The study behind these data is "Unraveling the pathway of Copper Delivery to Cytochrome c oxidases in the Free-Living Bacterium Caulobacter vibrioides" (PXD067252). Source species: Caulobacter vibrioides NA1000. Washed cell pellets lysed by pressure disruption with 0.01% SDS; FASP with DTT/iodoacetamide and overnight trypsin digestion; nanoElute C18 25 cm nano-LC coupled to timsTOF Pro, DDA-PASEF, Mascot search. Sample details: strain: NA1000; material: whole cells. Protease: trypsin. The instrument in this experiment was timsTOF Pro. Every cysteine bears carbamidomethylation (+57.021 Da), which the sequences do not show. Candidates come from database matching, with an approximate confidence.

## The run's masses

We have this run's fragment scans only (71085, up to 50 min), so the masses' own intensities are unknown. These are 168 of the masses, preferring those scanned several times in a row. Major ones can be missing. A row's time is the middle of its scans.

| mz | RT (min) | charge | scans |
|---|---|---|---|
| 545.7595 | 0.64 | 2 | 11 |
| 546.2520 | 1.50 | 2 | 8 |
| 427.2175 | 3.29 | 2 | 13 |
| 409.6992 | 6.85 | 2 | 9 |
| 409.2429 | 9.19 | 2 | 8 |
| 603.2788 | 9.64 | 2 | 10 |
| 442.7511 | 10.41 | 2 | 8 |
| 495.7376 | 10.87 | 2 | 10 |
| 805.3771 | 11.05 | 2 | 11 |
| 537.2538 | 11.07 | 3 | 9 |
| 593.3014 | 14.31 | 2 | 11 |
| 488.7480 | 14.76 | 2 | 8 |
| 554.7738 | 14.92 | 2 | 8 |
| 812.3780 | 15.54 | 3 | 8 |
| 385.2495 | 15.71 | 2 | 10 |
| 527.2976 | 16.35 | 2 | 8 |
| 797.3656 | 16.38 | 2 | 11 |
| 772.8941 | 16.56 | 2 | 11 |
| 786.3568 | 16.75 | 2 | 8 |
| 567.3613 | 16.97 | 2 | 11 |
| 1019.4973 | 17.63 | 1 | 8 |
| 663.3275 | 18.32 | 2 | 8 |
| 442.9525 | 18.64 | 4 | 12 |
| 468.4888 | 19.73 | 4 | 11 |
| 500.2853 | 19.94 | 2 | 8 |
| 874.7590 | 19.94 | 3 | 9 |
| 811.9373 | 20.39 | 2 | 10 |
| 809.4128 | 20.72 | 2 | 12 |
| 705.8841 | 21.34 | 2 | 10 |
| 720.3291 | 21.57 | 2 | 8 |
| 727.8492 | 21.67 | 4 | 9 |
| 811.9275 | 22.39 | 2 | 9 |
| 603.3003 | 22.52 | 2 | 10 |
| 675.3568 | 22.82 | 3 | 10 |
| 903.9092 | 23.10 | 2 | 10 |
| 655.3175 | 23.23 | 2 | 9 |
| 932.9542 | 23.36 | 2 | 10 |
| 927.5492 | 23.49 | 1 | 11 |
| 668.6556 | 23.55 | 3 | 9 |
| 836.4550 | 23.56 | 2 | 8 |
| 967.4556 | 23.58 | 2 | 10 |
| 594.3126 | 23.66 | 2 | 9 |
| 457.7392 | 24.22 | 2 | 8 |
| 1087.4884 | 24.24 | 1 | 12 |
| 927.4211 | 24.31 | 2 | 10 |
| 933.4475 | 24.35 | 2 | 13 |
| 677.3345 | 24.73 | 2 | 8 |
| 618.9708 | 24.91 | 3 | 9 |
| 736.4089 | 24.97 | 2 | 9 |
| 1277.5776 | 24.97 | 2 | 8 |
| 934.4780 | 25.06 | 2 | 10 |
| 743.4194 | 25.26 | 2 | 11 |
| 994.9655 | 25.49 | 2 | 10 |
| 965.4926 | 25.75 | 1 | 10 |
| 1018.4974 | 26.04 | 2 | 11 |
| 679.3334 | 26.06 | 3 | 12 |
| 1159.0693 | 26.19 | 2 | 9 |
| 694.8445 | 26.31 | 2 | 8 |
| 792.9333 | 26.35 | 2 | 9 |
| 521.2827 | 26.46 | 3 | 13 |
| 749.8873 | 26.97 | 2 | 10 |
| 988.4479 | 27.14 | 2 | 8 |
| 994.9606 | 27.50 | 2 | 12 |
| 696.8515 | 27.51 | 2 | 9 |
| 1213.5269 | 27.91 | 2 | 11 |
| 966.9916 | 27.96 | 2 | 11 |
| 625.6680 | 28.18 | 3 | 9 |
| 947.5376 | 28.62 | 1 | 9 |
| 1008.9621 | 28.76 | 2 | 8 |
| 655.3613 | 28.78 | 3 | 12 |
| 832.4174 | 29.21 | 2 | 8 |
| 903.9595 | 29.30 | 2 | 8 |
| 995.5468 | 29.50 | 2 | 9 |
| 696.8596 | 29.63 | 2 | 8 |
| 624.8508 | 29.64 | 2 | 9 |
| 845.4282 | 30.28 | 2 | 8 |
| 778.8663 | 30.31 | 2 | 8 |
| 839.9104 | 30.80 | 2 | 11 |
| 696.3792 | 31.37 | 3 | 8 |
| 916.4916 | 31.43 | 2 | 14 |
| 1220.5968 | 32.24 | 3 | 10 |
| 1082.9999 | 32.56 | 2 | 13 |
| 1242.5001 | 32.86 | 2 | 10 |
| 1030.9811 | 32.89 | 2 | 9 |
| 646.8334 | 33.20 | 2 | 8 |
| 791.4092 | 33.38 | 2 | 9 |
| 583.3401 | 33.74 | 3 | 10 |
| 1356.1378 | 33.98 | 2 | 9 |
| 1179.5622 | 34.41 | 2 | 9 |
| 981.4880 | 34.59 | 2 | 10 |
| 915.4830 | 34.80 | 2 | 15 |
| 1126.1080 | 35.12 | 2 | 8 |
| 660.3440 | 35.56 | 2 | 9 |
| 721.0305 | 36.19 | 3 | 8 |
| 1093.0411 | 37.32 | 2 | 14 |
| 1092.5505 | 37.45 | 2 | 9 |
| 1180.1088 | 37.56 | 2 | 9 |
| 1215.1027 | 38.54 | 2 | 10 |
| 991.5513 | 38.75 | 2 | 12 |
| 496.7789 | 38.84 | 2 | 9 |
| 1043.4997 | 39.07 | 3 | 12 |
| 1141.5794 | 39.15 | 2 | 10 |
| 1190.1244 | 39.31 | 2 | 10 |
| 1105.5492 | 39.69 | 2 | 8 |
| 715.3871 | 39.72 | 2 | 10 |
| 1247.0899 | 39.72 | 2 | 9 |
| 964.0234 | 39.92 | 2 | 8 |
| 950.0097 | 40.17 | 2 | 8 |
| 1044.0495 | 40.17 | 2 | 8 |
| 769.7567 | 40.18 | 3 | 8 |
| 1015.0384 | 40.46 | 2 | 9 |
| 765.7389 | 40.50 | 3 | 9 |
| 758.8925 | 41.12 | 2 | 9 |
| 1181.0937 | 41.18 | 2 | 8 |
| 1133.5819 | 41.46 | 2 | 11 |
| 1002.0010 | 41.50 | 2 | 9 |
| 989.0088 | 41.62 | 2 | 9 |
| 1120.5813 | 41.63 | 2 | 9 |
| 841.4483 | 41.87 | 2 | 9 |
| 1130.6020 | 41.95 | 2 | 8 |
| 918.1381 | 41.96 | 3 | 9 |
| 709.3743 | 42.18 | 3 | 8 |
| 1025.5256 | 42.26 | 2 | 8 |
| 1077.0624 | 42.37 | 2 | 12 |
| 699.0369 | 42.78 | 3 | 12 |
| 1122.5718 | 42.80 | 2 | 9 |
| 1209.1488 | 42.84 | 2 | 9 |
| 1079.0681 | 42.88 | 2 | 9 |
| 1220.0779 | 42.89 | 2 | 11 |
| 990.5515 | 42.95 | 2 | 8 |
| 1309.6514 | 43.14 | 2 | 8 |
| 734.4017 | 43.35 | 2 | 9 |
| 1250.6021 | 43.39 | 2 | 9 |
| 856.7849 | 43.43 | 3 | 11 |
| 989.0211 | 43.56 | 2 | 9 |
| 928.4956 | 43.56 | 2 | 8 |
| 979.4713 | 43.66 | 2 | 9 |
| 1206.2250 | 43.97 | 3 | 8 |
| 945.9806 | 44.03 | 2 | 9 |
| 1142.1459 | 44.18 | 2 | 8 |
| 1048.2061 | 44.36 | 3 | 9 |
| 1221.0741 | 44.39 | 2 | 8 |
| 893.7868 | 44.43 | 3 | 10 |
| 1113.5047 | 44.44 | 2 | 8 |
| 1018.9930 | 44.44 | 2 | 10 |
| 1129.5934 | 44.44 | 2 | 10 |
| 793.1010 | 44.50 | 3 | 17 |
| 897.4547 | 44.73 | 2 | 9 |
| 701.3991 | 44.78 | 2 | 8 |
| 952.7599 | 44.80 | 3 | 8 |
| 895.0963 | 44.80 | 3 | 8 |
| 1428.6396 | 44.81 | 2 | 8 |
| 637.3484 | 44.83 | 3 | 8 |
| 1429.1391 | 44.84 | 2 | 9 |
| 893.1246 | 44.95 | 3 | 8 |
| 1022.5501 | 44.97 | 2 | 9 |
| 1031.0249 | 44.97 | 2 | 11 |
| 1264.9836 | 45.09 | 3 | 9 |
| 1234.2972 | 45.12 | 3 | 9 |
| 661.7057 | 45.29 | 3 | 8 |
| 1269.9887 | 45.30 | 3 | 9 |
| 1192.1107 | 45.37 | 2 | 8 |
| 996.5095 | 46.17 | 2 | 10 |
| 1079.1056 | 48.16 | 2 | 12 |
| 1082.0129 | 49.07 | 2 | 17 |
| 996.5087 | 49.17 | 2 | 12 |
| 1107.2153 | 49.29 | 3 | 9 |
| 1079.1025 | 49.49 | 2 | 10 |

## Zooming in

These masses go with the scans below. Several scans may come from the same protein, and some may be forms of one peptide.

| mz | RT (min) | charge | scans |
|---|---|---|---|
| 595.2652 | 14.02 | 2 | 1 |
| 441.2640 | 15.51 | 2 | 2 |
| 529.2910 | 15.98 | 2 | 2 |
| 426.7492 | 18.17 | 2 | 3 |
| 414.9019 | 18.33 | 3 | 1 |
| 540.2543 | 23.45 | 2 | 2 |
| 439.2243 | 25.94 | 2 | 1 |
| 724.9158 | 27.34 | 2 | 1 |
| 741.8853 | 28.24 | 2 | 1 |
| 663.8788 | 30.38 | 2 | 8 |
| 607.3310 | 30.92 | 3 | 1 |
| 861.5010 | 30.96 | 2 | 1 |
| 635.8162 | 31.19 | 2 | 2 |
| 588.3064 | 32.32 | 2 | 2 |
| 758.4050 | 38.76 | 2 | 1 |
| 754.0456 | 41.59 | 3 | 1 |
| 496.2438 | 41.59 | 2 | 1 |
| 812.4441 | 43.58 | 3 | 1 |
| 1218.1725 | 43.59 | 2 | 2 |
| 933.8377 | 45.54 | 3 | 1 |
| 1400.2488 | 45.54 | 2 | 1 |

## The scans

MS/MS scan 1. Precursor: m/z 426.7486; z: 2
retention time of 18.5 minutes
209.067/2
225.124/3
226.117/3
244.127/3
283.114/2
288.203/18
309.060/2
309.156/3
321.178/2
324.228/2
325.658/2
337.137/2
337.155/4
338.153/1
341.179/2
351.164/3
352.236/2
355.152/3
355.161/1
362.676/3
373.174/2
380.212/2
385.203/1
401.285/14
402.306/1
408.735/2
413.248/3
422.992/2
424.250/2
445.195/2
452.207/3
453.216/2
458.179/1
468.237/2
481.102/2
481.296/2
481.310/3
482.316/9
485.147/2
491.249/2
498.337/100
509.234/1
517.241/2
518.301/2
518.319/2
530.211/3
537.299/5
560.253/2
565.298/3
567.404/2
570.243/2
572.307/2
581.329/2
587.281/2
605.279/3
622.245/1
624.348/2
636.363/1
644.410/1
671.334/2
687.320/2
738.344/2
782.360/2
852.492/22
Peak labels: 226.117 -> internal-QP, 288.203 -> y2, 324.228 -> internal-PIL, 337.155 -> b3-18, 355.161 -> b3, 401.285 -> y3, 452.207 -> b4, 481.310 -> y4-17, 498.337 -> y4, 537.299 -> a5, 565.298 -> b5, 852.492 -> p
Leading candidate: (+42.01)-SQPPILR
Certainty: low

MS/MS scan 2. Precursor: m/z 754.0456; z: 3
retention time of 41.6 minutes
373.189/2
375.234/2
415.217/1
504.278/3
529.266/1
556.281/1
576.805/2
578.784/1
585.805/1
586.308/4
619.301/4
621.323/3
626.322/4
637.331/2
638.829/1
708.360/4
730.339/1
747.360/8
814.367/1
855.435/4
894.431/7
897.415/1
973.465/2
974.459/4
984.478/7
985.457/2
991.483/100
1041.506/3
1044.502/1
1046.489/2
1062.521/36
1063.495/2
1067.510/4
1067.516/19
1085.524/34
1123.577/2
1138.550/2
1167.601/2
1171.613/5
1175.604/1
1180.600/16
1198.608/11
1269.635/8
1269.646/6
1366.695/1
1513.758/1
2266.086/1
Peak labels: 373.189 -> internal-PFQ, 375.234 -> y3, 415.217 -> internal-ETIA, 504.278 -> y4, 619.301 -> y5, 626.322 -> b12-18^2+, 637.331 -> b6, 638.829 -> y11^2+, 708.360 -> b7, 730.339 -> y6-17, 747.360 -> y6, 855.435 -> b8, 894.431 -> y7, 973.465 -> y8-18, 974.459 -> y8-17, 984.478 -> b9, 991.483 -> y8, 1044.502 -> y9-18, 1062.521 -> y9, 1067.516 -> b10-18, 1085.524 -> b10, 1175.604 -> y10, 1180.600 -> b11-18, 1198.608 -> b11, 1269.646 -> b12, 1366.695 -> b13, 1513.758 -> b14
Leading candidate: GLSEHLAFETIAPFQDESLR
Certainty: very high

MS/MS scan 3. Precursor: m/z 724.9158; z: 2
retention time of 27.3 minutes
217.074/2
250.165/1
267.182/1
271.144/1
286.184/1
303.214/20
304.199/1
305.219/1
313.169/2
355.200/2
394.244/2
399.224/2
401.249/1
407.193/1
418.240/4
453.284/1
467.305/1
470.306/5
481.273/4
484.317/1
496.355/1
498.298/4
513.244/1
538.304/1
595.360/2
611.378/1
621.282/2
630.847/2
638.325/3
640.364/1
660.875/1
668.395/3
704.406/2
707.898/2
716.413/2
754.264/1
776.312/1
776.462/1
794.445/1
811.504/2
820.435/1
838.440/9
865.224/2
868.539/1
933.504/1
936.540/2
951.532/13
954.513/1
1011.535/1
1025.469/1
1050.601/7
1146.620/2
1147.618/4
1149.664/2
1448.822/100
Peak labels: no assignments
Leading candidate: not identified

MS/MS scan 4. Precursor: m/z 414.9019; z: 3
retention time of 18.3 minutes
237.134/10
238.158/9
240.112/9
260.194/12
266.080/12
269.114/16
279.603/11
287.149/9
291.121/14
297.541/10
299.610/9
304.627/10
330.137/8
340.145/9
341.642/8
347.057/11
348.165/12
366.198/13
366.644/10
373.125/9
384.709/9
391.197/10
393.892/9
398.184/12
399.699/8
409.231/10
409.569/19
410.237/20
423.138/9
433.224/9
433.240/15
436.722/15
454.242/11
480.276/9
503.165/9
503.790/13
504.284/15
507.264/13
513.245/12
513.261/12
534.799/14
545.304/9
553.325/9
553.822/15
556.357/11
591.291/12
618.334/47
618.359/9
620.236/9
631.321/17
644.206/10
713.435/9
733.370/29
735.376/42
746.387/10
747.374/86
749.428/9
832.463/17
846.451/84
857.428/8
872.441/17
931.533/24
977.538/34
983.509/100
Peak labels: 237.134 -> b2, 260.194 -> y2, 348.165 -> b3-18, 399.699 -> b6^2+, 409.231 -> p-17^3+, 503.790 -> y8^2+, 513.245 -> b4, 553.325 -> y9^2+, 713.435 -> y6-17, 983.509 -> b8
Leading candidate: HVEFREGKIK
Certainty: very high

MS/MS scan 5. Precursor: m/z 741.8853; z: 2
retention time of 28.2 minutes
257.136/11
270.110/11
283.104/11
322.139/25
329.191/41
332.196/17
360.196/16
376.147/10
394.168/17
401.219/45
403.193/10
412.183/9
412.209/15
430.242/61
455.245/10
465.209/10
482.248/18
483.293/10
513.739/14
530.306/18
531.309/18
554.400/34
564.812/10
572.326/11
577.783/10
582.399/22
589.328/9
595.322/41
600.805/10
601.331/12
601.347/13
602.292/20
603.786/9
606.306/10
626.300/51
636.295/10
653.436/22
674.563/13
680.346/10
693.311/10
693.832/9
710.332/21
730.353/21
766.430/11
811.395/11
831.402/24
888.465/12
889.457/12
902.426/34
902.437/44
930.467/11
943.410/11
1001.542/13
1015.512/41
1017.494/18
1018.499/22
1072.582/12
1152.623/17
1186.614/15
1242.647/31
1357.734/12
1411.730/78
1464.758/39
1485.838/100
Peak labels: 360.196 -> y3, 394.168 -> b5-17, 465.209 -> b6-17, 530.306 -> y5, 595.322 -> b7, 601.347 -> y6, 693.311 -> b8-17, 811.395 -> b9, 888.465 -> y9, 1001.542 -> y10, 1072.582 -> y11, 1186.614 -> y12, 1411.730 -> y15
Leading candidate: APGANALDTAAAVNAR
Certainty: very high

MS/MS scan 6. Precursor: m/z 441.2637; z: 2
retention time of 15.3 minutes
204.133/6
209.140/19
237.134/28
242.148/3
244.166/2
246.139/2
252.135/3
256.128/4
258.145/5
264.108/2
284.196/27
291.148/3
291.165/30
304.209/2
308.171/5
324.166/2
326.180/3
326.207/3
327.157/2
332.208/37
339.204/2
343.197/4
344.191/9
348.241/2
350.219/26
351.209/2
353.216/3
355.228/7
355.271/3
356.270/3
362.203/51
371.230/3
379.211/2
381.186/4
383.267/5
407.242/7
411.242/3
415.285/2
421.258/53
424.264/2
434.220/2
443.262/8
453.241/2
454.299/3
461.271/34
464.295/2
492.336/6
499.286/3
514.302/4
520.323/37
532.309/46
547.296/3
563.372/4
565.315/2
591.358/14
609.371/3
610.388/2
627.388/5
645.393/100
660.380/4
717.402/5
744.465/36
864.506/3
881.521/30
Peak labels: 204.133 -> y2, 209.140 -> a2, 237.134 -> b2, 242.148 -> internal-AVA, 258.145 -> y6-17^2+, 284.196 -> internal-VIA, 291.165 -> y3, 332.208 -> b3-18, 344.191 -> y4-18, 350.219 -> b3, 362.203 -> y4, 383.267 -> internal-VIAV, 421.258 -> b4, 443.262 -> y5-18, 461.271 -> y5, 514.302 -> y6-18, 520.323 -> b5, 532.309 -> y6, 591.358 -> b6, 627.388 -> y7-18, 645.393 -> y7, 660.380 -> b7-18, 717.402 -> b8-18, 744.465 -> y8, 881.521 -> p
Leading candidate: HVIAVASGK
Certainty: very high

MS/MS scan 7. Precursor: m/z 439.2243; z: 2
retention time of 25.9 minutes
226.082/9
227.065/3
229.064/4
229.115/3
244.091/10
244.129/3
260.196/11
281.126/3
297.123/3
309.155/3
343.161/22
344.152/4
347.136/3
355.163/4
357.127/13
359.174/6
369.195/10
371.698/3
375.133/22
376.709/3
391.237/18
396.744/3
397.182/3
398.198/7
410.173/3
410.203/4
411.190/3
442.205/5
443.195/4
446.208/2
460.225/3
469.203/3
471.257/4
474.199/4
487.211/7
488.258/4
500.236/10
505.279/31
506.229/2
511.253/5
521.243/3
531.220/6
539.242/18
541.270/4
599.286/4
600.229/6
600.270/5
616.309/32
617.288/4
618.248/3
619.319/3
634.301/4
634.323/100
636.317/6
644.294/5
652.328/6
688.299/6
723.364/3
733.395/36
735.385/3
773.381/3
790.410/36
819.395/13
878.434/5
Peak labels: 226.082 -> internal-EN-18, 244.091 -> internal-EN, 244.129 -> b3, 260.196 -> y2, 309.155 -> y5-17^2+, 343.161 -> internal-VEN, 355.163 -> b4-18, 359.174 -> internal-NML, 375.133 -> internal-ENM, 391.237 -> y3, 469.203 -> b5-18, 474.199 -> internal-VENM, 487.211 -> b5, 488.258 -> y4-17, 505.279 -> y4, 616.309 -> y5-18, 618.248 -> b6, 634.323 -> y5, 733.395 -> y6, 773.381 -> y7-17, 790.410 -> y7
Leading candidate: SGVENMLK
Certainty: very high

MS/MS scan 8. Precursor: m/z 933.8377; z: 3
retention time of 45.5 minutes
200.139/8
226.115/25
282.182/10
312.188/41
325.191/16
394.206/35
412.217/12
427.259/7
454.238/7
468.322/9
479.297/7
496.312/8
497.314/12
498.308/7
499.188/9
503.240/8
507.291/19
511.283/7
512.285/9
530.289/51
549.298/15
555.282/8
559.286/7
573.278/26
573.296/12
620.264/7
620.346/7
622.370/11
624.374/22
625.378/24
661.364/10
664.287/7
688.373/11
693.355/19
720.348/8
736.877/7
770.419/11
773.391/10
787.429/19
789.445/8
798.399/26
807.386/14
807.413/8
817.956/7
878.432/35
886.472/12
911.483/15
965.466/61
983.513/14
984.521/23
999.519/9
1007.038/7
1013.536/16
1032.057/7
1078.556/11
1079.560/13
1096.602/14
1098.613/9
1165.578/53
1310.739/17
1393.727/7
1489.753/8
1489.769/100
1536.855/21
Peak labels: 200.139 -> y2-18, 282.182 -> internal-PIA, 312.188 -> b3, 412.217 -> internal-PQVS, 496.312 -> b5, 512.285 -> y6-18, 530.289 -> y6, 624.374 -> b6, 693.355 -> y7, 736.877 -> y15-17^2+, 770.419 -> b7-17, 787.429 -> b7, 807.413 -> y8, 878.432 -> y9, 965.466 -> y10, 1007.038 -> y20^2+, 1013.536 -> b9, 1078.556 -> y11, 1079.560 -> y21-18^2+, 1165.578 -> y12, 1310.739 -> b12, 1489.769 -> y15
Leading candidate: TLPIAQYPEIALPQVSISANYPGASAK
Certainty: very high

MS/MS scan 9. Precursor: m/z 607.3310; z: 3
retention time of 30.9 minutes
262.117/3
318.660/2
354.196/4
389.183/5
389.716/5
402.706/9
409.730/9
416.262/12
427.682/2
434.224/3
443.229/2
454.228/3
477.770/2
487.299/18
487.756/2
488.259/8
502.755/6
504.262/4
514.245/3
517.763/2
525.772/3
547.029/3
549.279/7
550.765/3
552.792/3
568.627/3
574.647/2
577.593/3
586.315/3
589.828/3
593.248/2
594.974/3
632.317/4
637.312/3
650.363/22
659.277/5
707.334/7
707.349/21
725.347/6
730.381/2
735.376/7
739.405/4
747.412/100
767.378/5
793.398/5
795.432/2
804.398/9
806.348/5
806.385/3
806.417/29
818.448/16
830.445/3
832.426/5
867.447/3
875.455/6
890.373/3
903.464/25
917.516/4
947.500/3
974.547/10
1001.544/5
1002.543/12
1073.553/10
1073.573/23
Peak labels: 318.660 -> b6^2+, 389.183 -> internal-PYAG, 409.730 -> y8^2+, 416.262 -> y4, 443.229 -> b9-18^2+, 487.299 -> y5, 549.279 -> b5, 650.363 -> y6, 730.381 -> y7-17, 735.376 -> b7, 739.405 -> y15-18^2+, 747.412 -> y7, 806.417 -> b8, 818.448 -> y8, 903.464 -> b9, 917.516 -> y9, 974.547 -> a10, 1002.543 -> b10, 1073.573 -> b11
Leading candidate: VPQSHSVAPVAPYAGALR
Certainty: very high

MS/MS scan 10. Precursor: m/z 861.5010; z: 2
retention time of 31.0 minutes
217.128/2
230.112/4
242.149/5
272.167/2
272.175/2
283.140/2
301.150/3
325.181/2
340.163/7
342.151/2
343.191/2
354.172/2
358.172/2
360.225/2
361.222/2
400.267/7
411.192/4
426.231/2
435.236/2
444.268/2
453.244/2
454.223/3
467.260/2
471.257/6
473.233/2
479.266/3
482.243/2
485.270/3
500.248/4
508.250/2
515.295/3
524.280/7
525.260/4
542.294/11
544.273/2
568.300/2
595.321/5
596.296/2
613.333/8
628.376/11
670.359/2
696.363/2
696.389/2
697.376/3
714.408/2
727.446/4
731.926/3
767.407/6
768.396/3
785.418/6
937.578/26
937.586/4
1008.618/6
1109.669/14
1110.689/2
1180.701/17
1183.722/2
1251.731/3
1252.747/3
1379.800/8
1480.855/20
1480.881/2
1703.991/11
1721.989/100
Peak labels: 230.112 -> internal-QT, 242.149 -> b2, 272.175 -> y2, 283.140 -> internal-TQA-18, 301.150 -> internal-TQA, 325.181 -> b3-18, 340.163 -> internal-QTQ-18, 343.191 -> b3, 358.172 -> internal-QTQ, 400.267 -> y3, 453.244 -> b4-18, 454.223 -> b4-17, 471.257 -> b4, 515.295 -> y4, 524.280 -> b5-18, 525.260 -> b5-17, 542.294 -> b5, 595.321 -> b6-18, 596.296 -> b6-17, 613.333 -> b6, 628.376 -> y5, 696.363 -> b7-18, 727.446 -> y6, 731.926 -> y14-18^2+, 767.407 -> b8-18, 768.396 -> b8-17, 785.418 -> b8, 937.586 -> y8, 1008.618 -> y9, 1109.669 -> y10, 1180.701 -> y11, 1251.731 -> y12, 1379.800 -> y13, 1480.855 -> y14, 1721.989 -> p
Leading candidate: LQTQAATAPLVLDKPR
Certainty: very high

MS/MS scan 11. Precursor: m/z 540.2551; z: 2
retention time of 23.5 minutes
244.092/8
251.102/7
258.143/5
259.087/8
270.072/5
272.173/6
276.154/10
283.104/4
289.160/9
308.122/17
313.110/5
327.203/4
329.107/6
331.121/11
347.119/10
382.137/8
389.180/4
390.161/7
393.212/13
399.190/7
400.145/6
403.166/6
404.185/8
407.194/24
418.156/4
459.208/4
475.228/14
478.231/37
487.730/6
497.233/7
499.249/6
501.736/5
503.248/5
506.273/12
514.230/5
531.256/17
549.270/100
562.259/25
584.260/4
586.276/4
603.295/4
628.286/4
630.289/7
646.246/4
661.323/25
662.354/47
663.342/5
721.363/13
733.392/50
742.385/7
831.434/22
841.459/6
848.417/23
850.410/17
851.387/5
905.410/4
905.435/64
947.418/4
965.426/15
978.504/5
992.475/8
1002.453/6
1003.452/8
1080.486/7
Peak labels: 244.092 -> internal-GDA, 258.143 -> y2-18, 276.154 -> y2, 327.203 -> internal-AIAA, 329.107 -> b4-18, 347.119 -> b4, 389.180 -> y3-18, 390.161 -> a5, 400.145 -> b5-18, 403.166 -> internal-AAME, 407.194 -> y3, 418.156 -> b5, 478.231 -> y4, 487.730 -> y10-18^2+, 531.256 -> p-18^2+, 549.270 -> y5, 584.260 -> b7-18, 662.354 -> y6, 733.392 -> y7, 848.417 -> y8, 905.435 -> y9, 992.475 -> y10
Leading candidate: SSGDAIAAMEK
Certainty: very high
Probably co-isolated: IDETNSFPR (2+, m/z 539.76): 272.173 -> y2, 459.208 -> b4, 506.273 -> y4, 721.363 -> y6, 965.426 -> y8

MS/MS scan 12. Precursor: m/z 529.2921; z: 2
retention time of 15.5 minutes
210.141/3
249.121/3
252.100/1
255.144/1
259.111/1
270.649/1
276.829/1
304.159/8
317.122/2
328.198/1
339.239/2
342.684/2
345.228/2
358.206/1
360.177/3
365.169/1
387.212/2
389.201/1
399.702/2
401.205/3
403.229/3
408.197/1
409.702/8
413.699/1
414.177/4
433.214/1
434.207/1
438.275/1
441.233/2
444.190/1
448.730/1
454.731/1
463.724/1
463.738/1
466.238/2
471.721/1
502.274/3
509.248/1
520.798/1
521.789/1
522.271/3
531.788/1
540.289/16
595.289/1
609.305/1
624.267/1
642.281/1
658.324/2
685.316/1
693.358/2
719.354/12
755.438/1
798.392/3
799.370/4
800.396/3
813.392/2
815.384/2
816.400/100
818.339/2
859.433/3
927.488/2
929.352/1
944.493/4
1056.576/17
Peak labels: no assignments
Leading candidate: unassigned

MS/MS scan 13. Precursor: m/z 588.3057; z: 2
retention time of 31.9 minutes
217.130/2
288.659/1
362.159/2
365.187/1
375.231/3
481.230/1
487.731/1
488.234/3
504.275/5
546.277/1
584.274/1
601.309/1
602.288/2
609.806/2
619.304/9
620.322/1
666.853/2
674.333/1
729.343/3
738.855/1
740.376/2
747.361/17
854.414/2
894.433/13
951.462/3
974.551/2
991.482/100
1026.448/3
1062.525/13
Relative to scan 2, the neutral mass is about 1084.52 Da lighter. Recurring here: that scan's y3, y4, y5, y6, y7, y8 and y9.
Peak labels: 365.187 -> y6-18^2+, 375.231 -> y3, 487.731 -> y8-17^2+, 504.275 -> y4, 602.288 -> y5-17, 619.304 -> y5, 729.343 -> y6-18, 747.361 -> y6, 894.433 -> y7, 991.482 -> y8, 1062.525 -> y9
Leading candidate: IAPFQDESLR
Certainty: very high

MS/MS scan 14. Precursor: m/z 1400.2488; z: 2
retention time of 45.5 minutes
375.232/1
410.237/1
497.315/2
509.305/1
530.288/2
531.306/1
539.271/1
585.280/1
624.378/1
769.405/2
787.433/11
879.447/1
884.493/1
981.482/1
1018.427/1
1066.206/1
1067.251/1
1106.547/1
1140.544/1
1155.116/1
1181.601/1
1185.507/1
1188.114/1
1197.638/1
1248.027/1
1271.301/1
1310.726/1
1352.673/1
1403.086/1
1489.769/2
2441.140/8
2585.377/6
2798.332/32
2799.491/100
The same neutral mass as scan 8, at another charge and at about the same time. The peaks in common include that scan's b6, b7, b12, y6 and y15.
Peak labels: 530.288 -> y6, 624.378 -> b6, 787.433 -> b7, 884.493 -> b8, 1188.114 -> y23^2+, 1197.638 -> b11, 1310.726 -> b12, 1489.769 -> y15, 2585.377 -> y25, 2799.491 -> p
Leading candidate: TLPIAQYPEIALPQVSISANYPGASAK
Certainty: high

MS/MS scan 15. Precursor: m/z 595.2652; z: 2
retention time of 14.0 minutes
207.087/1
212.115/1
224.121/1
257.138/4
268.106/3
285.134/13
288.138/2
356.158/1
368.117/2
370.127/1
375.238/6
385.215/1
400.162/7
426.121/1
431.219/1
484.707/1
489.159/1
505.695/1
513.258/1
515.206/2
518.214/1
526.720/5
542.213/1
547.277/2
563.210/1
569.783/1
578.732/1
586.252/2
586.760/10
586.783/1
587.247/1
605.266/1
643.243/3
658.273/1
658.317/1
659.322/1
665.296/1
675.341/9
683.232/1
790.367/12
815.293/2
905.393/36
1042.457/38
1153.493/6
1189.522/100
Peak labels: 257.138 -> a2, 285.134 -> b2, 368.117 -> internal-HDD, 375.238 -> y3, 400.162 -> b3, 547.277 -> y5, 586.252 -> p-18^2+, 586.760 -> p-17^2+, 643.243 -> b5, 658.317 -> y6-17, 675.341 -> y6, 683.232 -> b6-17, 790.367 -> y7, 815.293 -> b7, 905.393 -> y8, 1042.457 -> y9, 1189.522 -> p
Leading candidate: FHDDQGDVTR
Certainty: very high

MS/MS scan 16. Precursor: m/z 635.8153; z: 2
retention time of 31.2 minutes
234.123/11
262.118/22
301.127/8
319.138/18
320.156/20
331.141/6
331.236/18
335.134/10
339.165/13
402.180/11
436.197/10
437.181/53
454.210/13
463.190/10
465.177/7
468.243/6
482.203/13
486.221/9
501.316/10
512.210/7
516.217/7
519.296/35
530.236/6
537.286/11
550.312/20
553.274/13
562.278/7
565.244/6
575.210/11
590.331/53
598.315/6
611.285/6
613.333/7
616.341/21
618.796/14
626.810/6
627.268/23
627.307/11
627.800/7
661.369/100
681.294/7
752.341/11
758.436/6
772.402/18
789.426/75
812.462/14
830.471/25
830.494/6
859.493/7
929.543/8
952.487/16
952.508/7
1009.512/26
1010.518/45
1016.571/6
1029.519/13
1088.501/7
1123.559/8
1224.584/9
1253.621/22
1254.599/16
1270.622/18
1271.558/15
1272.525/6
Peak labels: 234.123 -> a2, 262.118 -> b2, 301.127 -> b3-18, 319.138 -> b3, 331.141 -> internal-AAGM, 331.236 -> y3, 335.134 -> internal-NGY, 454.210 -> a4, 463.190 -> internal-NGYQ, 465.177 -> b4-17, 468.243 -> y9-17^2+, 482.203 -> b4, 519.296 -> y5, 562.278 -> y11^2+, 590.331 -> y6, 626.810 -> p-18^2+, 627.307 -> p-17^2+, 661.369 -> y7, 681.294 -> b6, 752.341 -> b7, 772.402 -> y8-17, 789.426 -> y8, 952.487 -> y9, 1009.512 -> y10, 1123.559 -> y11, 1270.622 -> p
Leading candidate: FNGYQAAGMAIK
Certainty: very high

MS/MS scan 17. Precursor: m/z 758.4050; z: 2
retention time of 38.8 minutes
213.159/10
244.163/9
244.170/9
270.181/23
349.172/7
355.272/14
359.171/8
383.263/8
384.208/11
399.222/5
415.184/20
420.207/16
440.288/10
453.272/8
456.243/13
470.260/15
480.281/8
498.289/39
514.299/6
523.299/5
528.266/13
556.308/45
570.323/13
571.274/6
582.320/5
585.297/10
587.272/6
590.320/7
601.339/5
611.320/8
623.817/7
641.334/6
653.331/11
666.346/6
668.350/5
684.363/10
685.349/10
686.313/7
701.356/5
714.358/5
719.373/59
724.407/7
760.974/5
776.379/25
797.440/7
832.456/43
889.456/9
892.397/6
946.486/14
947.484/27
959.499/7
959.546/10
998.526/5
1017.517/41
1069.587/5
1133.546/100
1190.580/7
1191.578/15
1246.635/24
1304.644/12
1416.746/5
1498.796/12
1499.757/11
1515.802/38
Peak labels: 244.163 -> y2, 270.181 -> b3, 355.272 -> a4, 383.263 -> b4, 399.222 -> internal-GLLD, 415.184 -> internal-LDAD, 480.281 -> b5-18, 498.289 -> b5, 556.308 -> y6, 623.817 -> y12^2+, 666.346 -> b7-18, 684.363 -> b7, 701.356 -> y7-18, 719.373 -> y7, 797.440 -> b8, 832.456 -> y8, 947.484 -> y9, 1017.517 -> b10, 1133.546 -> y11, 1246.635 -> y12, 1416.746 -> y14, 1515.802 -> p
Leading candidate: VGLLDADIYGPSAPK
Certainty: very high
Probably co-isolated: IVLNMGIGEAVADSK (2+, m/z 758.91): 213.159 -> b2, 349.172 -> y3, 420.207 -> y4, 440.288 -> b4, 776.379 -> y8, 889.456 -> y9, 946.486 -> y10, 998.526 -> b10, 1304.644 -> y13

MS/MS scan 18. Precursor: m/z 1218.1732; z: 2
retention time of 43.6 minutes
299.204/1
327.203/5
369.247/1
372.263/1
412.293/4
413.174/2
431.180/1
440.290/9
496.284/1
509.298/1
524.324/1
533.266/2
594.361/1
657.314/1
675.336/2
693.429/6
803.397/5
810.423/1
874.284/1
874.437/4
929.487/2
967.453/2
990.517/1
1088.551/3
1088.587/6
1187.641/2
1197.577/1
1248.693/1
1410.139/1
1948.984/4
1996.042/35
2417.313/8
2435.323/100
Peak labels: 327.203 -> b4, 369.247 -> internal-LAAL, 412.293 -> a5, 440.290 -> b5, 533.266 -> y5, 594.361 -> b7, 675.336 -> y7, 693.429 -> b8, 803.397 -> y8, 874.437 -> y9, 1187.641 -> y12, 1248.693 -> b13, 1996.042 -> y20, 2435.323 -> p
Leading candidate: ALAALPGVEQAQVVLTAQAAEGATR
Certainty: high

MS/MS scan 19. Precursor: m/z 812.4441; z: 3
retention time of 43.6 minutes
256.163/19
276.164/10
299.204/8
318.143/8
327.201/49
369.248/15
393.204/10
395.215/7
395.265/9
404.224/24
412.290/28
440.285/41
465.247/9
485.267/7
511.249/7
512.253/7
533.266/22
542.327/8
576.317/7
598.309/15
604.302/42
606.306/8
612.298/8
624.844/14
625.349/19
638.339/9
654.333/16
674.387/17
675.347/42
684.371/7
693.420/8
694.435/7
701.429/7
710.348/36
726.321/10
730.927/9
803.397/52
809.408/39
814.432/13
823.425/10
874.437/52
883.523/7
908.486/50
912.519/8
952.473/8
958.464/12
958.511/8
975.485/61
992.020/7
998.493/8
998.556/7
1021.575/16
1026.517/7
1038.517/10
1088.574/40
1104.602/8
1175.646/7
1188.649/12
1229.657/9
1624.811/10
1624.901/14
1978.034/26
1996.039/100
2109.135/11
Same neutral mass as scan 18, in a different charge state and at about the same time. Shared peaks include scan 18's b4, b5, b8, y5, y7, y8, y9 and y20.
Peak labels: 256.163 -> b3, 276.164 -> y2, 327.201 -> b4, 369.248 -> internal-LAAL, 393.204 -> y8-18^2+, 404.224 -> y4, 412.290 -> a5, 440.285 -> b5, 511.249 -> internal-PGVEQ, 533.266 -> y5, 604.302 -> y6, 675.347 -> y7, 693.420 -> b8, 803.397 -> y8, 874.437 -> y9, 958.464 -> y10-17, 975.485 -> y10, 1021.575 -> b11, 1088.574 -> y11, 1978.034 -> y20-18, 1996.039 -> y20, 2109.135 -> y21
Leading candidate: ALAALPGVEQAQVVLTAQAAEGATR
Certainty: very high

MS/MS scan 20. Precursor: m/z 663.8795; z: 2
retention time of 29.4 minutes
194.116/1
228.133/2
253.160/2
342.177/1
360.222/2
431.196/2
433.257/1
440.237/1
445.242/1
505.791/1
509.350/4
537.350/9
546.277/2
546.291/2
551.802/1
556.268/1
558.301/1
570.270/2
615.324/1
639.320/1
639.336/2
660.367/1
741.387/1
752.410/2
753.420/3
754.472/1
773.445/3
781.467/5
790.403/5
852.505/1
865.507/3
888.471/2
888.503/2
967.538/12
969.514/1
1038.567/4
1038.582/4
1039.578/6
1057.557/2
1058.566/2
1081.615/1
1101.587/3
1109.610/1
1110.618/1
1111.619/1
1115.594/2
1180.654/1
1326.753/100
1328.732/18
Peak labels: 360.222 -> y4, 509.350 -> a5, 537.350 -> b5, 546.291 -> y6, 781.467 -> b7, 790.403 -> y8, 852.505 -> b8, 967.538 -> b9, 1038.567 -> b10, 1057.557 -> y11, 1058.566 -> y11 isotope, 1081.615 -> a11, 1109.610 -> b11, 1110.618 -> b11 isotope, 1111.619 -> b11 2nd isotope, 1180.654 -> b12, 1326.753 -> p
Leading candidate: IRPVAPFADAAAK
Certainty: very high
Probably co-isolated: VGANVDIKDLER (2+, m/z 664.86): 228.133 -> b3, 342.177 -> b4, 556.268 -> b6, 660.367 -> y5, 773.445 -> y6, 888.471 -> y7, 1101.587 -> y9

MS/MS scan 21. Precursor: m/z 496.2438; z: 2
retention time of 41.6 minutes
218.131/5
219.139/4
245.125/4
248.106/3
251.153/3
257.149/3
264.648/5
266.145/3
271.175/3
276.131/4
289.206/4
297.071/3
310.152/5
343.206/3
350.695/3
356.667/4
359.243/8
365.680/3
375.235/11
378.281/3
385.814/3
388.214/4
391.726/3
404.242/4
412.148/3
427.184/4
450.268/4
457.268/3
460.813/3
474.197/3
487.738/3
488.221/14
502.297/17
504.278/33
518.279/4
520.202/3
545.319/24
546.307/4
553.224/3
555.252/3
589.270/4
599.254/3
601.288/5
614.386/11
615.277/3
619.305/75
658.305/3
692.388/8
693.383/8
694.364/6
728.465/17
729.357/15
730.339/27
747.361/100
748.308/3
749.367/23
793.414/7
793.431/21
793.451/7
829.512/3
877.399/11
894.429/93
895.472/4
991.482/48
Relative to scan 13, the neutral mass is about 184.12 Da lighter. Recurring here: that scan's y3, y4, y5, y6 and y7.
Peak labels: 245.125 -> b2, 271.175 -> y2-17, 276.131 -> internal-FQ, 310.152 -> y5^2+, 375.235 -> y3, 487.738 -> p-17^2+, 504.278 -> y4, 520.202 -> internal-FQDE, 601.288 -> y5-18, 619.305 -> y5, 729.357 -> y6-18, 730.339 -> y6-17, 747.361 -> y6, 877.399 -> y7-17, 894.429 -> y7, 991.482 -> p
Leading candidate: PFQDESLR
Certainty: very high

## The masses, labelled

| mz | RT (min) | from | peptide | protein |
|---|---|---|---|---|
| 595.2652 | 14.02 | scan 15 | FHDDQGDVTR | Proline hydroxylase (A0A0H3C9F8) |
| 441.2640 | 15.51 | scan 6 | HVIAVASGK | Iron-sulfur cluster carrier protein (A0A0H3CBE0) |
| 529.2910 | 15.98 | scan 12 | unlabelled | - |
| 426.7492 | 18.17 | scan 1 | (+42.01)-SQPPILR (uncertain) | Proline hydroxylase (A0A0H3C9F8), if the peptide is right |
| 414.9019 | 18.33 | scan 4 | HVEFREGKIK | rpmG |
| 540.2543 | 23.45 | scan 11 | SSGDAIAAMEK | acrB2 |
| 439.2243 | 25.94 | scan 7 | SGVENMLK | Mitochondrial-type Fe-S cluster assembly protein NFU (A0A0H3C5V1) |
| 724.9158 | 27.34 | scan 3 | unlabelled | - |
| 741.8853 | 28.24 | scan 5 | APGANALDTAAAVNAR | acrB2 |
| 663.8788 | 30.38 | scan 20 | IRPVAPFADAAAK | Methyltransferase (A0A0H3C9T1) |
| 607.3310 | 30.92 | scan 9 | VPQSHSVAPVAPYAGALR | Proline hydroxylase (A0A0H3C9F8) |
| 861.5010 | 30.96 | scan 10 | LQTQAATAPLVLDKPR | LPS export ABC transporter periplasmic protein LptC (A0A0H3C7M2) |
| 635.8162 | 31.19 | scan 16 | FNGYQAAGMAIK | acrB2 |
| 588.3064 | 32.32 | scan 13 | IAPFQDESLR | Glutathione S-transferase (A0A0H3C3W1) |
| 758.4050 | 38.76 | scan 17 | VGLLDADIYGPSAPK | Iron-sulfur cluster carrier protein (A0A0H3CBE0) |
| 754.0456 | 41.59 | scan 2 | GLSEHLAFETIAPFQDESLR | Glutathione S-transferase (A0A0H3C3W1) |
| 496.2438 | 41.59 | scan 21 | PFQDESLR | Glutathione S-transferase (A0A0H3C3W1) |
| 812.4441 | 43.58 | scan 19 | ALAALPGVEQAQVVLTAQAAEGATR | Iron-sulfur cluster carrier protein (A0A0H3CBE0) |
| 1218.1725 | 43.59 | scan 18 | ALAALPGVEQAQVVLTAQAAEGATR | Iron-sulfur cluster carrier protein (A0A0H3CBE0) |
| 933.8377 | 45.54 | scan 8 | TLPIAQYPEIALPQVSISANYPGASAK | acrB2 |
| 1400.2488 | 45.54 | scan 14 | TLPIAQYPEIALPQVSISANYPGASAK | acrB2 |

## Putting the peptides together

- Scans 2, 13 and 21: 3 peptides of Glutathione S-transferase (CCNA_00146, A0A0H3C3W1). These scans cover residues 23-42 of its 197 residues.
- Scans 5, 8, 11, 14 and 16: 4 peptides of Efflux pump membrane transporter (acrB2, A0A0H3C4R5). These scans cover residues 30-56, 282-293, 295-310 and 835-845 of its 1051 residues.
- Scans 6, 17, 18 and 19: 3 peptides of Iron-sulfur cluster carrier protein (CCNA_02180, A0A0H3CBE0). These scans cover residues 64-88, 117-125 and 148-162 of its 366 residues.
- Scans 9 and 15: 2 peptides of Proline hydroxylase (CCNA_02573, A0A0H3C9F8). These scans cover residues 191-200 and 214-231 of its 247 residues. Scan 1 may belong here too.